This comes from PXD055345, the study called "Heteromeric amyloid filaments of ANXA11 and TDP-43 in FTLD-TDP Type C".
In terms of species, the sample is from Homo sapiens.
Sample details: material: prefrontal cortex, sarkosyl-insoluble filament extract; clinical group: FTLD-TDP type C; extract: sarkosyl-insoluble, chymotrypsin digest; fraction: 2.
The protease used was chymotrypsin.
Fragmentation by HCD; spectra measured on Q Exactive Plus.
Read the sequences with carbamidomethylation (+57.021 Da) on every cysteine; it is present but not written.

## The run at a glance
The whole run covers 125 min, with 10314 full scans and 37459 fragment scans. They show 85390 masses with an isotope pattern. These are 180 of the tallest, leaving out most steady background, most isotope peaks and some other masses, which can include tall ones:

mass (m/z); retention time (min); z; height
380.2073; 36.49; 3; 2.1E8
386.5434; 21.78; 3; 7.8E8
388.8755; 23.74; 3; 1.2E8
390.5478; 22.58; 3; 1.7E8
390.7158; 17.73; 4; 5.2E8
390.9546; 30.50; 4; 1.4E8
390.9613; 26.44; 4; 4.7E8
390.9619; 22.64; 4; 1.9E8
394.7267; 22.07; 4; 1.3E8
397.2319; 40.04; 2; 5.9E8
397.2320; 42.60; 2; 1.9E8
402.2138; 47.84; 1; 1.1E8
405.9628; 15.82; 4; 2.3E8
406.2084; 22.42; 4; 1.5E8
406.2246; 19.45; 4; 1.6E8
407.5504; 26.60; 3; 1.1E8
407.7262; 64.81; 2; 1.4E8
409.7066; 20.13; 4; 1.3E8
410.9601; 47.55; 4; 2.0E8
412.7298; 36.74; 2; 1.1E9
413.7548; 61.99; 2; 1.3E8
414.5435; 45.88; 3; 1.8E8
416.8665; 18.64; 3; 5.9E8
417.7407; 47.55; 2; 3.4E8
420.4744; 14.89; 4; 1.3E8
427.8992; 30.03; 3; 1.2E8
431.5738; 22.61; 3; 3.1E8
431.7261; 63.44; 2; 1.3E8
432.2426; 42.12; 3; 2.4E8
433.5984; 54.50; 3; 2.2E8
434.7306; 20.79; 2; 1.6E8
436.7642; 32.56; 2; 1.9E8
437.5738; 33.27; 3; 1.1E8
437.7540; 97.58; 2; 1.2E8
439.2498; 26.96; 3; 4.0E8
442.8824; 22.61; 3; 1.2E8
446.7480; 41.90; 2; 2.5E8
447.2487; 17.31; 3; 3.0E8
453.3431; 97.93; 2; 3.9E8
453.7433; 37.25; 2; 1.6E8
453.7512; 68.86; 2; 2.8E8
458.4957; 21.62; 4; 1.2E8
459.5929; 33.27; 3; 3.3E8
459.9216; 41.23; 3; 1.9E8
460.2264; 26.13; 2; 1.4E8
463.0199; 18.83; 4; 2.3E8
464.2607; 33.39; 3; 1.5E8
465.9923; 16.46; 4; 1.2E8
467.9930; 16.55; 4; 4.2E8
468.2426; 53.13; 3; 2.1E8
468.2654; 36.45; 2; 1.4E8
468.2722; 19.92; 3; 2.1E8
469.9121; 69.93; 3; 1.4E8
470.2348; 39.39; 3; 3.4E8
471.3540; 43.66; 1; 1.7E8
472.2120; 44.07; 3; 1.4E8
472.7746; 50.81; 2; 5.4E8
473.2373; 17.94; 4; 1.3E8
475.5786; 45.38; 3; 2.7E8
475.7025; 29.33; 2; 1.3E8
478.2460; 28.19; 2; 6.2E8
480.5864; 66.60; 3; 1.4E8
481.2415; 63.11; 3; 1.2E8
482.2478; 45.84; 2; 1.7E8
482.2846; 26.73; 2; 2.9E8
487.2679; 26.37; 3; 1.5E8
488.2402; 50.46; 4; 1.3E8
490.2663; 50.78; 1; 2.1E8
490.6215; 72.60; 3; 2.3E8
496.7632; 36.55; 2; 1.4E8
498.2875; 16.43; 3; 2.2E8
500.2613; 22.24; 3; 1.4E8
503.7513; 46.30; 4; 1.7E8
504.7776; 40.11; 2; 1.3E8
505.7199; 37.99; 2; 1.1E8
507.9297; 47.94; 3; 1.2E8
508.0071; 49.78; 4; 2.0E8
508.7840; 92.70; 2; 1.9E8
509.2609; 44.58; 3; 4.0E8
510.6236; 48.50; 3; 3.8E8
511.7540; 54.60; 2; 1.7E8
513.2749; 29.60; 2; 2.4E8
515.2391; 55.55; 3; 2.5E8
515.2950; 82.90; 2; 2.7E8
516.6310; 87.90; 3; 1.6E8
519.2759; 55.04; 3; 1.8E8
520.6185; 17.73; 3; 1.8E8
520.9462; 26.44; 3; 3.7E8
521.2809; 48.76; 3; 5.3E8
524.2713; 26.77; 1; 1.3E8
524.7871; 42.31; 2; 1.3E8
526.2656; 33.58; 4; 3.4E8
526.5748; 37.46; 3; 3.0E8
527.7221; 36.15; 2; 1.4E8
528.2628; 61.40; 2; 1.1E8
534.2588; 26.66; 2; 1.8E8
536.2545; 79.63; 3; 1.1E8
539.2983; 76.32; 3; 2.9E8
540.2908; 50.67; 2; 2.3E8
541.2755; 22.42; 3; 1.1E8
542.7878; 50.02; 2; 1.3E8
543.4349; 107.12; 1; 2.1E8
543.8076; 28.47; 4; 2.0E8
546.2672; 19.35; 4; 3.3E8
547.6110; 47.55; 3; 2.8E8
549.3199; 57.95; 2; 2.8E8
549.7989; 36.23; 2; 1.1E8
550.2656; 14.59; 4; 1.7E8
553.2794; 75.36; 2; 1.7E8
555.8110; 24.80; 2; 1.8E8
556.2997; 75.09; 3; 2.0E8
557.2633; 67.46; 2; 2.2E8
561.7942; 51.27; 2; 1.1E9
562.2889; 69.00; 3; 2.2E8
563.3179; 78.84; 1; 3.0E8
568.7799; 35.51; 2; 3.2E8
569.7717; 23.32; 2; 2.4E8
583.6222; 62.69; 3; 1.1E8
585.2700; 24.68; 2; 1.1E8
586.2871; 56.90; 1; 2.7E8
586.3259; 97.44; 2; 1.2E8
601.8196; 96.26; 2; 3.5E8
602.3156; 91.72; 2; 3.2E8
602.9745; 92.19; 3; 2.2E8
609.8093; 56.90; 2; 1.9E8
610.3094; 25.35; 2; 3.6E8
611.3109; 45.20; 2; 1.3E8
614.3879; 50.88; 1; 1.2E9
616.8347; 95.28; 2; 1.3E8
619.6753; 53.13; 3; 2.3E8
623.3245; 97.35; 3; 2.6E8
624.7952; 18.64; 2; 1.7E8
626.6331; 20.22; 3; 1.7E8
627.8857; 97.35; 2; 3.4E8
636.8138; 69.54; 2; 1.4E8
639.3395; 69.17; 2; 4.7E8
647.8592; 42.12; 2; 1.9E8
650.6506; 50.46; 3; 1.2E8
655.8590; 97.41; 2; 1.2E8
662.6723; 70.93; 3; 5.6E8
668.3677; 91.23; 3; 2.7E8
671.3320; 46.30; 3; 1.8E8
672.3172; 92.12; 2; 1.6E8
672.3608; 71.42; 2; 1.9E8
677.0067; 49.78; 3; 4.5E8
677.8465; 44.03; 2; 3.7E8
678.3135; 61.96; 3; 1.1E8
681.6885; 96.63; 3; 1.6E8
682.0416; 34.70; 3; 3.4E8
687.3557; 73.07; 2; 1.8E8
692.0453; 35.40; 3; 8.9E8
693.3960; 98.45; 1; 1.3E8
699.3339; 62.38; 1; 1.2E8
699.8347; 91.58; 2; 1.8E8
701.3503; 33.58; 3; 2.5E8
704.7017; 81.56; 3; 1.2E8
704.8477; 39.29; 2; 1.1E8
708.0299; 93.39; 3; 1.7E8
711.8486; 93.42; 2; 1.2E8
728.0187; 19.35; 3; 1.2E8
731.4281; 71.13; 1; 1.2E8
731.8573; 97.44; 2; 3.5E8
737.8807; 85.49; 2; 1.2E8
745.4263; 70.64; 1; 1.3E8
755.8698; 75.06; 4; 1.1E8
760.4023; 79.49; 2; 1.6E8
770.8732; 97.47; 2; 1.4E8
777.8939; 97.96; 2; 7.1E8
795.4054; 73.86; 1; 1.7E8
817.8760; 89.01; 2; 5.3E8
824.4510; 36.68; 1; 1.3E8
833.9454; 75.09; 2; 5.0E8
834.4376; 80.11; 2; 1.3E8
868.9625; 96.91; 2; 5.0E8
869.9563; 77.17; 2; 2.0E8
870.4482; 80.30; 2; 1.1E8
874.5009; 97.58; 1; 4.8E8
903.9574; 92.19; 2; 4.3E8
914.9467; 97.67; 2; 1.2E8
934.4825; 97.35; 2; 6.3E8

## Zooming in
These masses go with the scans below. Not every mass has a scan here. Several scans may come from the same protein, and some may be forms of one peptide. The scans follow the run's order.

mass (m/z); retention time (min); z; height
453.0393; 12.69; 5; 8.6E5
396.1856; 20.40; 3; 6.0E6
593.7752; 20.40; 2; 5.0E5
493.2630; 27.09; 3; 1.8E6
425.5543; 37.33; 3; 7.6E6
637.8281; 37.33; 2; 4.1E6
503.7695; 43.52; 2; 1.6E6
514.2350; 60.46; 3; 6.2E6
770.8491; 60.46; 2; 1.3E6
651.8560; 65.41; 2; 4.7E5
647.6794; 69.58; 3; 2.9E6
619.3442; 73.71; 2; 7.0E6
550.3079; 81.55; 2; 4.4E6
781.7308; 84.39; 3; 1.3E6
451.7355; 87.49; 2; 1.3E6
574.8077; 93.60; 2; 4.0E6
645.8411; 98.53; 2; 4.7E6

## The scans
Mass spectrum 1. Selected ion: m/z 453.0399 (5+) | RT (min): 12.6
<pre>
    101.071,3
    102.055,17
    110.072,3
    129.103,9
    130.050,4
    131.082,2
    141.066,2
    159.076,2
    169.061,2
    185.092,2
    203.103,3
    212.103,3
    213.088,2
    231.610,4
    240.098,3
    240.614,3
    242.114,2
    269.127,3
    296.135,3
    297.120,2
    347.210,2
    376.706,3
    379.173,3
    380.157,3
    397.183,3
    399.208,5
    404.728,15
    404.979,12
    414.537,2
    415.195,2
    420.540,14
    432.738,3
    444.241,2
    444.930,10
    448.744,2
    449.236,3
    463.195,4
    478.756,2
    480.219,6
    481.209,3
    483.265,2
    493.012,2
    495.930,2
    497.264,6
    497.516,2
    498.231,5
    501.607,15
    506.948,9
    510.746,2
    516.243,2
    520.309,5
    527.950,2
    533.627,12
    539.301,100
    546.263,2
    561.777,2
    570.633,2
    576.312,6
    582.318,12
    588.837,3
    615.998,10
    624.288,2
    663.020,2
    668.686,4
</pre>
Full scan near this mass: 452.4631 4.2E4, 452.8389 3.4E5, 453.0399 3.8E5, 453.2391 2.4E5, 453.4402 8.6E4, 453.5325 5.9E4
Proposed peptide: QGAGTTEPADRHPNRKARGQL isolated at M+1
Confidence: fairly confident, 90%
Marked peaks: a1+ (101.071), Imm-E (102.055), Imm-H (110.072), int. GT-CO (131.082), int. GT-H2O (141.066), int. GT (159.076), b2-NH3+ (169.061), int. TT-H2O (185.092), int. TT (203.103), int. PN (212.103), b3-NH3+ (240.098), b4-H2O+ (296.135), b4-NH3+ (297.120), y9+++ (347.210), b5-H2O+ (397.183), b5+ (415.195), y11+++ (444.930), precursor-H2O^5 (449.236), y12+++ (483.265), b6-H2O+ (498.231), y13+++ (506.948), b6+ (516.243), y9++ (520.309), y14+++ (539.301), y15+++ (582.318), y10++ (588.837), y16+++ (615.998), y18+++ (668.686)

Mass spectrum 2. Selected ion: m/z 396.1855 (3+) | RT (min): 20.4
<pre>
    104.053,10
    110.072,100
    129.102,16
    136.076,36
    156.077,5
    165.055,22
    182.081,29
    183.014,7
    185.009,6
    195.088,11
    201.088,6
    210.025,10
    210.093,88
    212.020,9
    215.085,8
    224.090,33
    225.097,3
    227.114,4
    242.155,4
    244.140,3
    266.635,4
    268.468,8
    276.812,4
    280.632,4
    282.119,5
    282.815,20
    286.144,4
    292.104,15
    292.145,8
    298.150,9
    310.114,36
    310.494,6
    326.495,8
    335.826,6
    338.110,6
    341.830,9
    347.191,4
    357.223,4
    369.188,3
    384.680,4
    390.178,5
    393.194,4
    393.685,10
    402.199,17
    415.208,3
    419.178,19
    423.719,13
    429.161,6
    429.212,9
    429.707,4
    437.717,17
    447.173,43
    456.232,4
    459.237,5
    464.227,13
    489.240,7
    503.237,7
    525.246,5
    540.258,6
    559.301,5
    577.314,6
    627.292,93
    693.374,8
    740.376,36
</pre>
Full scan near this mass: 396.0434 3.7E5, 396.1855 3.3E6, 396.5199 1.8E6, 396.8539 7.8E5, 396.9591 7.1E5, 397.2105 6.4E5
Proposed peptide: HGDHLSRAMY
Confidence: confident, 99%
Marked peaks: Imm-M (104.053), Imm-H (110.072), Imm-Y (136.076), y1+ (182.081), b2+ (195.088), b4-H2O++ (215.085), b4++ (224.090), int. SR (244.140), b5++ (280.632), a3+ (282.119), b3-H2O+ (292.104), b3+ (310.114), int. LSR (357.223), precursor-H2O+++ (390.178), b7-H2O++ (393.194), b7-NH3++ (393.685), b7++ (402.199), a4+ (419.178), b4-H2O+ (429.161), b8++ (437.717), b4+ (447.173), b9++ (503.237), y9++ (525.246), y4+ (540.258), y5+ (627.292), y6+ (740.376)

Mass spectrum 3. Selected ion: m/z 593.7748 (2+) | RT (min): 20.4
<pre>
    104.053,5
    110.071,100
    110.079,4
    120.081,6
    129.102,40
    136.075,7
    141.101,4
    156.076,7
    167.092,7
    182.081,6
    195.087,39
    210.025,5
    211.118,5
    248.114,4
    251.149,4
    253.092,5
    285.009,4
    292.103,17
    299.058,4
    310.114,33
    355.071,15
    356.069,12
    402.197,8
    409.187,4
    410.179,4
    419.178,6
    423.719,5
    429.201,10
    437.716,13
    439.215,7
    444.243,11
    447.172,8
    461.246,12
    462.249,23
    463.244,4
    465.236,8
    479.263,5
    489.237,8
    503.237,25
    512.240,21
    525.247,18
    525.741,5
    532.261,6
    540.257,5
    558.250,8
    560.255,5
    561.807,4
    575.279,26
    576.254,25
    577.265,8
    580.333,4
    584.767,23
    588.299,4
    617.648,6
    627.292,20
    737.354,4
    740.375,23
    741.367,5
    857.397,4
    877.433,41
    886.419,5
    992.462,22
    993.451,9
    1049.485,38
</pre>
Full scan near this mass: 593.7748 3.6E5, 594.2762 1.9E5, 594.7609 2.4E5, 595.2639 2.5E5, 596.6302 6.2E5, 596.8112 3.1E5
The same neutral mass as scan 2, in a different charge state and at about the same time. The peaks in common include scan 2's b7++, b8++, b9++, y1+, y4+, y5+, y6+ and y9++.
Proposed peptide: HGDHLSRAMY
Confidence: confident, 99%
Marked peaks: Imm-M (104.053), Imm-H (110.071), Imm-Y (136.075), a2+ (167.092), y1+ (182.081), b2+ (195.087), int. HL (251.149), int. DH (253.092), b3-H2O+ (292.103), b3+ (310.114), b7++ (402.197), a4+ (419.178), b8-NH3++ (429.201), b8++ (437.716), y7++ (439.215), b4+ (447.172), b9++ (503.237), y9++ (525.247), a5+ (532.261), y4+ (540.257), b5+ (560.255), precursor-H2O++ (584.767), y5+ (627.292), y6+ (740.375), b8-NH3+ (857.397), y7+ (877.433), y8+ (992.462), y9+ (1049.485)

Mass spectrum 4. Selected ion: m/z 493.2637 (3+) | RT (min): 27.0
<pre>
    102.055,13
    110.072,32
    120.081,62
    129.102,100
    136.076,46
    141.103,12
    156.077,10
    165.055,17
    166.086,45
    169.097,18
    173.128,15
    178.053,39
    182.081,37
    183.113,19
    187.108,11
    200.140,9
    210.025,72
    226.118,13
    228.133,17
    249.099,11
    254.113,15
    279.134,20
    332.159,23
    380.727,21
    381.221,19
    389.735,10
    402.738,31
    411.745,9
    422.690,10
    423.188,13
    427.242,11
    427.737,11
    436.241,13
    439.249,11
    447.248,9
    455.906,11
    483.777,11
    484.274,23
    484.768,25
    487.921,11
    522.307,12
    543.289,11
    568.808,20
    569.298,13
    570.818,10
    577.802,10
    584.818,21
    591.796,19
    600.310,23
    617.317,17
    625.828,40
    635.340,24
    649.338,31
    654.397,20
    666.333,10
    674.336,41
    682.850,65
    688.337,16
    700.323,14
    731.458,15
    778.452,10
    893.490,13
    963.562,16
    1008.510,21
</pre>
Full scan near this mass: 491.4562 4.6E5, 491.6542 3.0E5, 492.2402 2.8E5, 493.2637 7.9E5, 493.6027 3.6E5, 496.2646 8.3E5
Proposed peptide: LNNKDDQKRSIF
Confidence: confident, 99%
Marked peaks: Imm-F (120.081), y1+ (166.086), a2+ (200.140), b2+ (228.133), y6-H2O++ (380.727), y6-NH3++ (381.221), y6++ (389.735), y7++ (447.248), y4+ (522.307), y9++ (568.808), b10-NH3++ (591.796), b10++ (600.310), y10-NH3++ (617.317), y10++ (625.828), y11-NH3++ (674.336), y11++ (682.850), b6+ (700.323), y6+ (778.452), y7+ (893.490), y8+ (1008.510)

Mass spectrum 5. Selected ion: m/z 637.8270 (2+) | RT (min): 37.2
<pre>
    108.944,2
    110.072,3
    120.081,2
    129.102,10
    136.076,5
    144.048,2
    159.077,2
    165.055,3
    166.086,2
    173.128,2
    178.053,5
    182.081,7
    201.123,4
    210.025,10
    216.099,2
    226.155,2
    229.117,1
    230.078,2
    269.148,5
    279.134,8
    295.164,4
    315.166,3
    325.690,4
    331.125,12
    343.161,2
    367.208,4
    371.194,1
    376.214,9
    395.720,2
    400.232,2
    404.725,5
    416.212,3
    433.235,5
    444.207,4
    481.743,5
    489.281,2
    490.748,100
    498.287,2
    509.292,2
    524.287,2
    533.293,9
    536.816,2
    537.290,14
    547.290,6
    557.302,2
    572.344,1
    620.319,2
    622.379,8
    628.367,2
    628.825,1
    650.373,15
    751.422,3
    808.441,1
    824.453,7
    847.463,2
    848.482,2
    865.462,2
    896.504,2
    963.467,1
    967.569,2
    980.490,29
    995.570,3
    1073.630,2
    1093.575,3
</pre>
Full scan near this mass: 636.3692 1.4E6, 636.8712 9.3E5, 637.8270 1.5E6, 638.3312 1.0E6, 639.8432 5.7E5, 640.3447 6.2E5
Proposed peptide: RVGSHITGGDIY
Confidence: confident, 99%
Marked peaks: Imm-H (110.072), Imm-Y (136.076), int. TG (159.077), y1+ (182.081), int. DI-CO (201.123), int. TGG (216.099), int. DI (229.117), int. GGD (230.078), y2+ (295.164), b6++ (325.690), int. TGGD (331.125), int. GGDI (343.161), b7-H2O++ (367.208), b7++ (376.214), b8-H2O++ (395.720), b4+ (400.232), b8++ (404.725), b9++ (433.235), b10-H2O++ (481.743), b10++ (490.748), a5+ (509.292), b5+ (537.290), b11++ (547.290), a6+ (622.379), precursor-H2O++ (628.825), b6+ (650.373), b7+ (751.422), b8+ (808.441), b9+ (865.462), b10-NH3+ (963.467), b10+ (980.490), b11+ (1093.575)

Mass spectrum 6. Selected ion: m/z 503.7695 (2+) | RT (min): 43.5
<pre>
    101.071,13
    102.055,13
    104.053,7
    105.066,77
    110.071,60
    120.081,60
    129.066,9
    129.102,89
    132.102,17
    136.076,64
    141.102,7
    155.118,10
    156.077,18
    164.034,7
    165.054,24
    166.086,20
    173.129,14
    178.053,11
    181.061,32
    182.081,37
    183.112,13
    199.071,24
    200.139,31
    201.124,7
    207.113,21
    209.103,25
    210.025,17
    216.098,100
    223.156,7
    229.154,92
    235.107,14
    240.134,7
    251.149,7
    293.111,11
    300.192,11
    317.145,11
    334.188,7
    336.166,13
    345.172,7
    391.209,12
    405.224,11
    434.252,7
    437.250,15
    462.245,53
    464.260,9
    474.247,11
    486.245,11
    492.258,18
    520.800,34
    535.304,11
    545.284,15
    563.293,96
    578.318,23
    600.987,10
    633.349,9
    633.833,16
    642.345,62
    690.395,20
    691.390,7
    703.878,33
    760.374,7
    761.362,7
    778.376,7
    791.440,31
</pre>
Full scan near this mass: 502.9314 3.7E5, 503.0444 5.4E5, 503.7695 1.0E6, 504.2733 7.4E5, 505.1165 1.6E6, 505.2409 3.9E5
Proposed peptide: SQTGPVHAPL
Confidence: fairly confident, 85%
Other contenders: SQTGPVHAPI [doubtful, 15%]
I/L variants: identical fragment masses.
Marked peaks for the first candidate: Imm-Q (101.071), Imm-H (110.071), y1+ (132.102), b2-NH3+ (199.071), b2+ (216.098), y2+ (229.154), y3+ (300.192), b3+ (317.145), int. PVH (334.188), b7-H2O++ (345.172), int. GPVH (391.209), int. PVHA (405.224), y4+ (437.250), y7+ (690.395), b8-H2O+ (760.374), b8-NH3+ (761.362), b8+ (778.376), y8+ (791.440)

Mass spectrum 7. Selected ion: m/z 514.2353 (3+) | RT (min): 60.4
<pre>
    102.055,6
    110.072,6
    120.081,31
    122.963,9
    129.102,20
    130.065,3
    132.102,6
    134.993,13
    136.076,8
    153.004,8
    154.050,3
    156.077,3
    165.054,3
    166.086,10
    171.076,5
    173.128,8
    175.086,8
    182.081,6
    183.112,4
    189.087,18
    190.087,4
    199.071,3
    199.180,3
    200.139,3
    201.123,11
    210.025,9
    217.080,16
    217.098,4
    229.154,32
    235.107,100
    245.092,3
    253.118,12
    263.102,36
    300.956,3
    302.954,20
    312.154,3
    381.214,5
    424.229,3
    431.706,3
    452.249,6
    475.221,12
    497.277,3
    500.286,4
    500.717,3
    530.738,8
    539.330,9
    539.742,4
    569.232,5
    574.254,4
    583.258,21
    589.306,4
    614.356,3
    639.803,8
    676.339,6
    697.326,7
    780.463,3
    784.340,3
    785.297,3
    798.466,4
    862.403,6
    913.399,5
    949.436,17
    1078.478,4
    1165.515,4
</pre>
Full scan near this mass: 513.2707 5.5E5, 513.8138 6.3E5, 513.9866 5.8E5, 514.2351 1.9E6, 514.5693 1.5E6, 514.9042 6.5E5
Proposed peptide: DFLSESGESHAKSF
Confidence: confident, 99%
Marked peaks: Imm-E (102.055), Imm-H (110.072), Imm-F (120.081), y1+ (166.086), int. LS-CO (173.128), int. LS-H2O (183.112), int. SE-CO (189.087), int. SE-H2O (199.071), int. AK (200.139), int. LS (201.123), int. SE (217.080), a2+ (235.107), b2-H2O+ (245.092), y2+ (253.118), b2+ (263.102), y3+ (381.214), int. SHAK (424.229), y8++ (431.706), y4+ (452.249), y9++ (475.221), y10-H2O++ (530.738), y10++ (539.742), b5-H2O+ (574.254), y11++ (583.258), y5+ (589.306), y12++ (639.803), y6+ (676.339), y8+ (862.403), y9+ (949.436), y10+ (1078.478), y11+ (1165.515)

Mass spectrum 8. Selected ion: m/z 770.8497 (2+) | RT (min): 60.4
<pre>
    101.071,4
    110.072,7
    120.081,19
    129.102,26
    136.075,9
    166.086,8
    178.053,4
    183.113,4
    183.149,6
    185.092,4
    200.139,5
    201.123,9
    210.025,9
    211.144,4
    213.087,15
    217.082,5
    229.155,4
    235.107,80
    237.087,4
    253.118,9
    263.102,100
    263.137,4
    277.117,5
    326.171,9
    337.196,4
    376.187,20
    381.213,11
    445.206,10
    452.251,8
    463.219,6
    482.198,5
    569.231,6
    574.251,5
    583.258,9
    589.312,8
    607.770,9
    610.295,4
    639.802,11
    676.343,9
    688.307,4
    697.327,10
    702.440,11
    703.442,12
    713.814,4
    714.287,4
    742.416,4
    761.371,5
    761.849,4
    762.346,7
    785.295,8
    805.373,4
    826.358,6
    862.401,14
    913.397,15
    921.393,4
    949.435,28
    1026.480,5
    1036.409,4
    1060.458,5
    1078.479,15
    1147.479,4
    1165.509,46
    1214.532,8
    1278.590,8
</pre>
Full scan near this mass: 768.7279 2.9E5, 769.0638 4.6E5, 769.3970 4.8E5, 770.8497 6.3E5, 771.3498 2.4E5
The same neutral mass as scan 7, at another charge and at about the same time. Recurring here: scan 7's y5+, y6+, y8+, y9+, y10+, y11+, y11++ and y12++.
Proposed peptide: DFLSESGESHAKSF
Confidence: confident, 99%
Marked peaks: Imm-H (110.072), Imm-F (120.081), y1+ (166.086), int. LS-H2O (183.113), int. AK (200.139), int. LS (201.123), int. SE (217.082), a2+ (235.107), y2+ (253.118), b2+ (263.102), int. HAK (337.196), b3+ (376.187), y3+ (381.213), b4-H2O+ (445.206), y4+ (452.251), b4+ (463.219), b5-H2O+ (574.251), y11++ (583.258), y5+ (589.312), y12++ (639.802), y6+ (676.343), b13++ (688.307), precursor-H2O++ (761.849), precursor-H2O++ iso1 (762.346), y7+ (805.373), y8+ (862.401), y9+ (949.435), y10-H2O+ (1060.458), y10+ (1078.479), y11+ (1165.509), y12+ (1278.590)

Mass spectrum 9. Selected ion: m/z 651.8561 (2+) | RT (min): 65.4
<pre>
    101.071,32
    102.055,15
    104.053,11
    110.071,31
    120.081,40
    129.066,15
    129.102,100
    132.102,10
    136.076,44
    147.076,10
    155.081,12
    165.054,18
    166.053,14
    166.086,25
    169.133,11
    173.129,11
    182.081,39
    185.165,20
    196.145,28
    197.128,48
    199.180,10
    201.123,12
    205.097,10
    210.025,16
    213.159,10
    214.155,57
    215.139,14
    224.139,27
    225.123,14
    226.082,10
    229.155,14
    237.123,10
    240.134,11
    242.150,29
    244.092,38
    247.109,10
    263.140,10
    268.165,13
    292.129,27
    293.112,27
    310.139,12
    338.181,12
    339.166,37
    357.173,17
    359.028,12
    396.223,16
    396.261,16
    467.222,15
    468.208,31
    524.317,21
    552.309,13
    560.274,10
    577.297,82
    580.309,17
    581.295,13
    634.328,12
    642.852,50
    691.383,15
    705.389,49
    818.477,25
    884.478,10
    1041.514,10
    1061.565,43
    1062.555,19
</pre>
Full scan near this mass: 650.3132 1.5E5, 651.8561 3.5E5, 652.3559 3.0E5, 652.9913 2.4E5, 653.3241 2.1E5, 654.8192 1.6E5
Proposed peptide: QLNEIKPGLQY
Confidence: confident, 99%
Marked peaks: a1+ (101.071), Imm-E (102.055), Imm-Y (136.076), int. PG (155.081), y1+ (182.081), a2+ (214.155), b2-H2O+ (224.139), b2-NH3+ (225.123), int. NE-H2O (226.082), b2+ (242.150), int. NE (244.092), int. PGL (268.165), y2-H2O+ (292.129), y2-NH3+ (293.112), y2+ (310.139), b3-H2O+ (338.181), b3-NH3+ (339.166), int. PGLQ (396.223), int. IKPG (396.261), b4-H2O+ (467.222), b4-NH3+ (468.208), b10-H2O++ (552.309), y5-NH3+ (560.274), y5+ (577.297), b5-H2O+ (580.309), b5-NH3+ (581.295), precursor-H2O++ (642.852), y6+ (705.389), y7+ (818.477), y9+ (1061.565)

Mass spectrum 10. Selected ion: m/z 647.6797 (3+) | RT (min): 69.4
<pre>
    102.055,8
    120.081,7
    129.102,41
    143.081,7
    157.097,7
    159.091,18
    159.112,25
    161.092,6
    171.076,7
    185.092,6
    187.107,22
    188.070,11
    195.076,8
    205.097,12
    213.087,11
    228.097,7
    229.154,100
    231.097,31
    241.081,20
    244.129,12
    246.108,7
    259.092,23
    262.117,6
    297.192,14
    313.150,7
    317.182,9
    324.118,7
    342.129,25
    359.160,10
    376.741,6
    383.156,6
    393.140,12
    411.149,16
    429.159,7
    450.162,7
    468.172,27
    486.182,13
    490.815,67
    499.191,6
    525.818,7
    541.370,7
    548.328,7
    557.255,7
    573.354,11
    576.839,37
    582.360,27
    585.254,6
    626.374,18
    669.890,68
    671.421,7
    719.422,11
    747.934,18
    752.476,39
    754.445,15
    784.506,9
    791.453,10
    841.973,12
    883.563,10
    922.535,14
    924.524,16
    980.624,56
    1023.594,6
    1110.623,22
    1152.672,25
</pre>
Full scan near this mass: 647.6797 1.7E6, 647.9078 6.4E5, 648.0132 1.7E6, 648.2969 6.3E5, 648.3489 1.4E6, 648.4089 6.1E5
Proposed peptide: EETSGVSVGDPVLRTGKPL
Confidence: confident, 99%
Marked peaks: a1+ (102.055), int. GV-CO (129.102), int. GV (157.097), int. VS-CO (159.112), int. DP-CO (185.092), int. VS (187.107), int. DP (213.087), int. TSG-H2O (228.097), y2+ (229.154), a2+ (231.097), b2-H2O+ (241.081), int. SGV (244.129), int. TSG (246.108), b2+ (259.092), b3-H2O+ (342.129), b4-H2O+ (429.159), b5-H2O+ (486.182), y9++ (490.815), y10++ (548.328), y11++ (576.839), b6-H2O+ (585.254), y12++ (626.374), y13++ (669.890), y6+ (671.421), y14++ (719.422), y15++ (747.934), y7+ (784.506), y16++ (791.453), y17++ (841.973), y8+ (883.563), y9+ (980.624), y11+ (1152.672)

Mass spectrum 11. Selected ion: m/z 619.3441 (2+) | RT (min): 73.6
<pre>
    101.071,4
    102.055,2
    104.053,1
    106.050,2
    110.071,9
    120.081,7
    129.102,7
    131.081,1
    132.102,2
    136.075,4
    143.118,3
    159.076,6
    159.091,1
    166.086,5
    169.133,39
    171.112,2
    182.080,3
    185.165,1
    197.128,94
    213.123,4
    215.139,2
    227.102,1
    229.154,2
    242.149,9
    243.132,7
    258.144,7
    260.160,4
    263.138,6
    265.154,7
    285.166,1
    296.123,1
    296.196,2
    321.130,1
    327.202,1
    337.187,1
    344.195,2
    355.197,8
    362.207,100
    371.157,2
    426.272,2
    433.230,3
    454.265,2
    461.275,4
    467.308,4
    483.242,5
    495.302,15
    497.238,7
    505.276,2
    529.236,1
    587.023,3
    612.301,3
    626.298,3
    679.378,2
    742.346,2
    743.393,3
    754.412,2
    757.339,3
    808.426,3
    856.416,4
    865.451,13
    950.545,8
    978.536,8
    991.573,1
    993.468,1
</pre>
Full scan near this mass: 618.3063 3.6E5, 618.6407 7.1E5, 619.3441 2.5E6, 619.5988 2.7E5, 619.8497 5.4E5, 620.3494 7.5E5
Proposed peptide: RQPIPSEGLQL
Confidence: fairly confident, 90%
Marked peaks: Imm-Q (101.071), Imm-E (102.055), y1+ (132.102), y2-H2O+ (242.149), y2-NH3+ (243.132), y2+ (260.160), b2+ (285.166), b8++ (433.230), a4+ (467.308), b4+ (495.302), y7+ (743.393), b7+ (808.426), b8+ (865.451), a9+ (950.545), b9+ (978.536)

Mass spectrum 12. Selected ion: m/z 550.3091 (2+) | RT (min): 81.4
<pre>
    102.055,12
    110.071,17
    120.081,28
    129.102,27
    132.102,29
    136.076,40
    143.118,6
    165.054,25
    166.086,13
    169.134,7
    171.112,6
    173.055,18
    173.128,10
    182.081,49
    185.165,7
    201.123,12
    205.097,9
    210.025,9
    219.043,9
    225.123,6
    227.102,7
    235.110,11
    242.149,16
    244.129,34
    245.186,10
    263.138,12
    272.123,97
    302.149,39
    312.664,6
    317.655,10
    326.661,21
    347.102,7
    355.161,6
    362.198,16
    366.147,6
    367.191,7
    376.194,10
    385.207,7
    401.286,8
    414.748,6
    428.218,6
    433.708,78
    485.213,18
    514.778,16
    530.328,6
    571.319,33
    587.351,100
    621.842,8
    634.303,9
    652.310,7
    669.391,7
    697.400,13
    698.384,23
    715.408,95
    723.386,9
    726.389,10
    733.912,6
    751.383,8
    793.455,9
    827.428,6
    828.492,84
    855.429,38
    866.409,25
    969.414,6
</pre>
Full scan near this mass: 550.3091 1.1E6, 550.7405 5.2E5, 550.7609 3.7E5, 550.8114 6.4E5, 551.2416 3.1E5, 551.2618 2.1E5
Proposed peptide: DGVLQGERLL
Confidence: confident, 99%
Marked peaks: Imm-E (102.055), y1+ (132.102), b2+ (173.055), int. LQ (242.149), a3+ (244.129), y2+ (245.186), b3+ (272.123), b4+ (385.207), y3+ (401.286), y7++ (414.748), b8++ (428.218), y4+ (530.328), y5+ (587.351), y6-H2O+ (697.400), y6-NH3+ (698.384), y6+ (715.408), y7+ (828.492), b8+ (855.429)

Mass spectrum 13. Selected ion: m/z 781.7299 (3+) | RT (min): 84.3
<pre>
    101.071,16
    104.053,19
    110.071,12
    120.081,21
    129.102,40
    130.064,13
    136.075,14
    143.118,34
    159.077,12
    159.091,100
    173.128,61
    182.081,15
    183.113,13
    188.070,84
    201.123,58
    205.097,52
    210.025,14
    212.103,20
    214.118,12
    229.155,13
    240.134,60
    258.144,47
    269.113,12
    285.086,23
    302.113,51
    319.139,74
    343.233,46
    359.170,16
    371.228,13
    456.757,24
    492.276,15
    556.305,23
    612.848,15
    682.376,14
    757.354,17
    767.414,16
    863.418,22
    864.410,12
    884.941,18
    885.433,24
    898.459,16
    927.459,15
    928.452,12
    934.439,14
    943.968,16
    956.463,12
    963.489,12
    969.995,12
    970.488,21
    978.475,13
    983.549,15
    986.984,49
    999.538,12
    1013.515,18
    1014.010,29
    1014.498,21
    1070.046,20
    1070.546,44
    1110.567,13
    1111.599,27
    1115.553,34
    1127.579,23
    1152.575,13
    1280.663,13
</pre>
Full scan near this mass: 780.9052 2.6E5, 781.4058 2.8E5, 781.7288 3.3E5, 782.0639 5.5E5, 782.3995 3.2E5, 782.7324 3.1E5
Proposed peptide: LSGISNAEARQPGKAPNFSVNW
Confidence: confident, 99%
Marked peaks: Imm-Q (101.071), Imm-F (120.081), Imm-W (159.091), a2+ (173.128), b2-H2O+ (183.113), b2+ (201.123), y1+ (205.097), int. PN (212.103), int. VN (214.118), b3-H2O+ (240.134), b3+ (258.144), y2-NH3+ (302.113), y2+ (319.139), a4+ (343.233), int. PNF (359.170), b4+ (371.228), y8+ (934.439), b19++ (963.489), y18-NH3++ (978.475), y18++ (986.984), b21++ (1070.046), b21++ iso1 (1070.546), y21++ (1115.553), b11+ (1127.579)

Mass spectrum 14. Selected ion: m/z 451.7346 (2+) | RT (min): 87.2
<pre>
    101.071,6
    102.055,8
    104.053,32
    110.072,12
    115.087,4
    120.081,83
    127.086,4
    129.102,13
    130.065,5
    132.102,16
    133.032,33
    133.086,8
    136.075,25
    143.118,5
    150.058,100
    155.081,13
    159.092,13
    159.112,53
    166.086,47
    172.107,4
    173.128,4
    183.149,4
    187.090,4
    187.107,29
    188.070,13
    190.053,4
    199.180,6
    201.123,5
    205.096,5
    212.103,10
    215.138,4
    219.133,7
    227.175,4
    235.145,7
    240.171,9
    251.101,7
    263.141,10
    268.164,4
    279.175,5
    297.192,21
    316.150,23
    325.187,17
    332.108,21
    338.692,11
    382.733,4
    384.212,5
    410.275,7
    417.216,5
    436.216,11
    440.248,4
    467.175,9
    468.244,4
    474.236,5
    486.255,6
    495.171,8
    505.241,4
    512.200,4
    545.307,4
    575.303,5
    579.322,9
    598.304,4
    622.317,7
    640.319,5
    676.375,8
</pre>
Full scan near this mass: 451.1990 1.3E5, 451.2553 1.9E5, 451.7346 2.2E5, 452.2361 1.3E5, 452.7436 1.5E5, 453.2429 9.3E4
Proposed peptide: SVELGPGIM
Confidence: confident, 99%
Marked peaks: Imm-E (102.055), Imm-M (104.053), y1+ (150.058), a2+ (159.112), b2+ (187.107), int. GPG (212.103), y2+ (263.141), int. LGP (268.164), b3+ (316.150), int. LGPG (325.187), y4+ (417.216), b5-H2O+ (468.244), y5+ (474.236), b5+ (486.255), b7-H2O+ (622.317)

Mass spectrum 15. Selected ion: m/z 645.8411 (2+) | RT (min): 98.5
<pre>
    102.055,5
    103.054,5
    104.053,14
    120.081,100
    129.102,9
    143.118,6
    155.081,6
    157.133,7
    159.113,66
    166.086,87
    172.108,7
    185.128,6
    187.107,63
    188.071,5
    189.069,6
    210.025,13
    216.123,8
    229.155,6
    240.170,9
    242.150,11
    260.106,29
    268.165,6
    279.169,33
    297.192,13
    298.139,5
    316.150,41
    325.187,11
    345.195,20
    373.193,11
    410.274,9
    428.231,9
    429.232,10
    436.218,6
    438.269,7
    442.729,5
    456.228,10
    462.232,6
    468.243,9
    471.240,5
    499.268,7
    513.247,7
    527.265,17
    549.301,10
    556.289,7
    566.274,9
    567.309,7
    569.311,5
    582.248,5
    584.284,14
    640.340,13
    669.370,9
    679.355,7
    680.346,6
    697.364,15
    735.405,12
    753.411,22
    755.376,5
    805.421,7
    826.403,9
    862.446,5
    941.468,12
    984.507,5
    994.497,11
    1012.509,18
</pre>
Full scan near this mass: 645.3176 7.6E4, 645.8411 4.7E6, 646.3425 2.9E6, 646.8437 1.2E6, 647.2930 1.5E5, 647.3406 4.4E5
Compared with scan 14, the neutral mass is about 388.21 Da heavier. Recurring here: that scan's b2+ and b3+. Moved by the same mass: that scan's y4+ to 805.421 (y8+ here), y5+ to 862.446 (y9+ here).
Proposed peptide: SVELGPGIMGAIF
Confidence: confident, 99%
Marked peaks: Imm-E (102.055), Imm-M (104.053), Imm-F (120.081), int. GP (155.081), int. AI-CO (157.133), a2+ (159.113), y1+ (166.086), int. AI (185.128), b2+ (187.107), int. MG (189.069), int. GAI (242.150), int. MGA (260.106), int. LGP (268.165), y2+ (279.169), b3-H2O+ (298.139), b3+ (316.150), int. LGPG (325.187), b4+ (429.232), int. PGIMG (456.228), b5-H2O+ (468.243), int. PGIMGA (527.265), b8-H2O+ (735.405), b8+ (753.411), y8+ (805.421), y9+ (862.446), b10+ (941.468), b11-H2O+ (994.497), b11+ (1012.509)

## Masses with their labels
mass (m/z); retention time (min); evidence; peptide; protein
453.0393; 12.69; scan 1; QGAGTTEPADRHPNRKARGQL isolated at M+1; ADARB1
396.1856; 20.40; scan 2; HGDHLSRAMY; ADARB1
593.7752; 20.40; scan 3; HGDHLSRAMY; ADARB1
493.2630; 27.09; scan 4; LNNKDDQKRSIF; ADARB1
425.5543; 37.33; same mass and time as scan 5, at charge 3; RVGSHITGGDIY; ATP6V1A
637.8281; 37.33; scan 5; RVGSHITGGDIY; ATP6V1A
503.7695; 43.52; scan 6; SQTGPVHAPL; ADARB1 (or a close relative)
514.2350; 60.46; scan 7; DFLSESGESHAKSF; ADARB1
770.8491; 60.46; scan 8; DFLSESGESHAKSF; ADARB1
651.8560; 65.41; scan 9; QLNEIKPGLQY; ADARB1
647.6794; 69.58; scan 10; EETSGVSVGDPVLRTGKPL; ATP6V1A
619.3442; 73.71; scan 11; RQPIPSEGLQL; ADARB1
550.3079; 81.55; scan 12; DGVLQGERLL; ADARB1
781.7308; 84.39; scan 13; LSGISNAEARQPGKAPNFSVNW; ADARB1
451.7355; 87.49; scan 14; SVELGPGIM; ATP6V1A
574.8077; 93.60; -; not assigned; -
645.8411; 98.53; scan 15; SVELGPGIMGAIF; ATP6V1A

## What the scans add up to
- Scans 1, 2, 3, 4, 6, 7, 8, 9, 11, 12 and 13: 9 peptides of Double-stranded RNA-specific editase 1 (ADARB1, P78563). These scans cover residues 85-95, 99-108, 250-263, 307-317, 415-426, 500-520, 543-552, 592-601 and 621-642 of its 741 residues. 1 of the peptides could also come from a close relative.
- Scans 5, 10, 14 and 15: 4 peptides of V-type proton ATPase catalytic subunit A (ATP6V1A, P38606). These scans cover residues 68-99 and 142-153 of its 617 residues.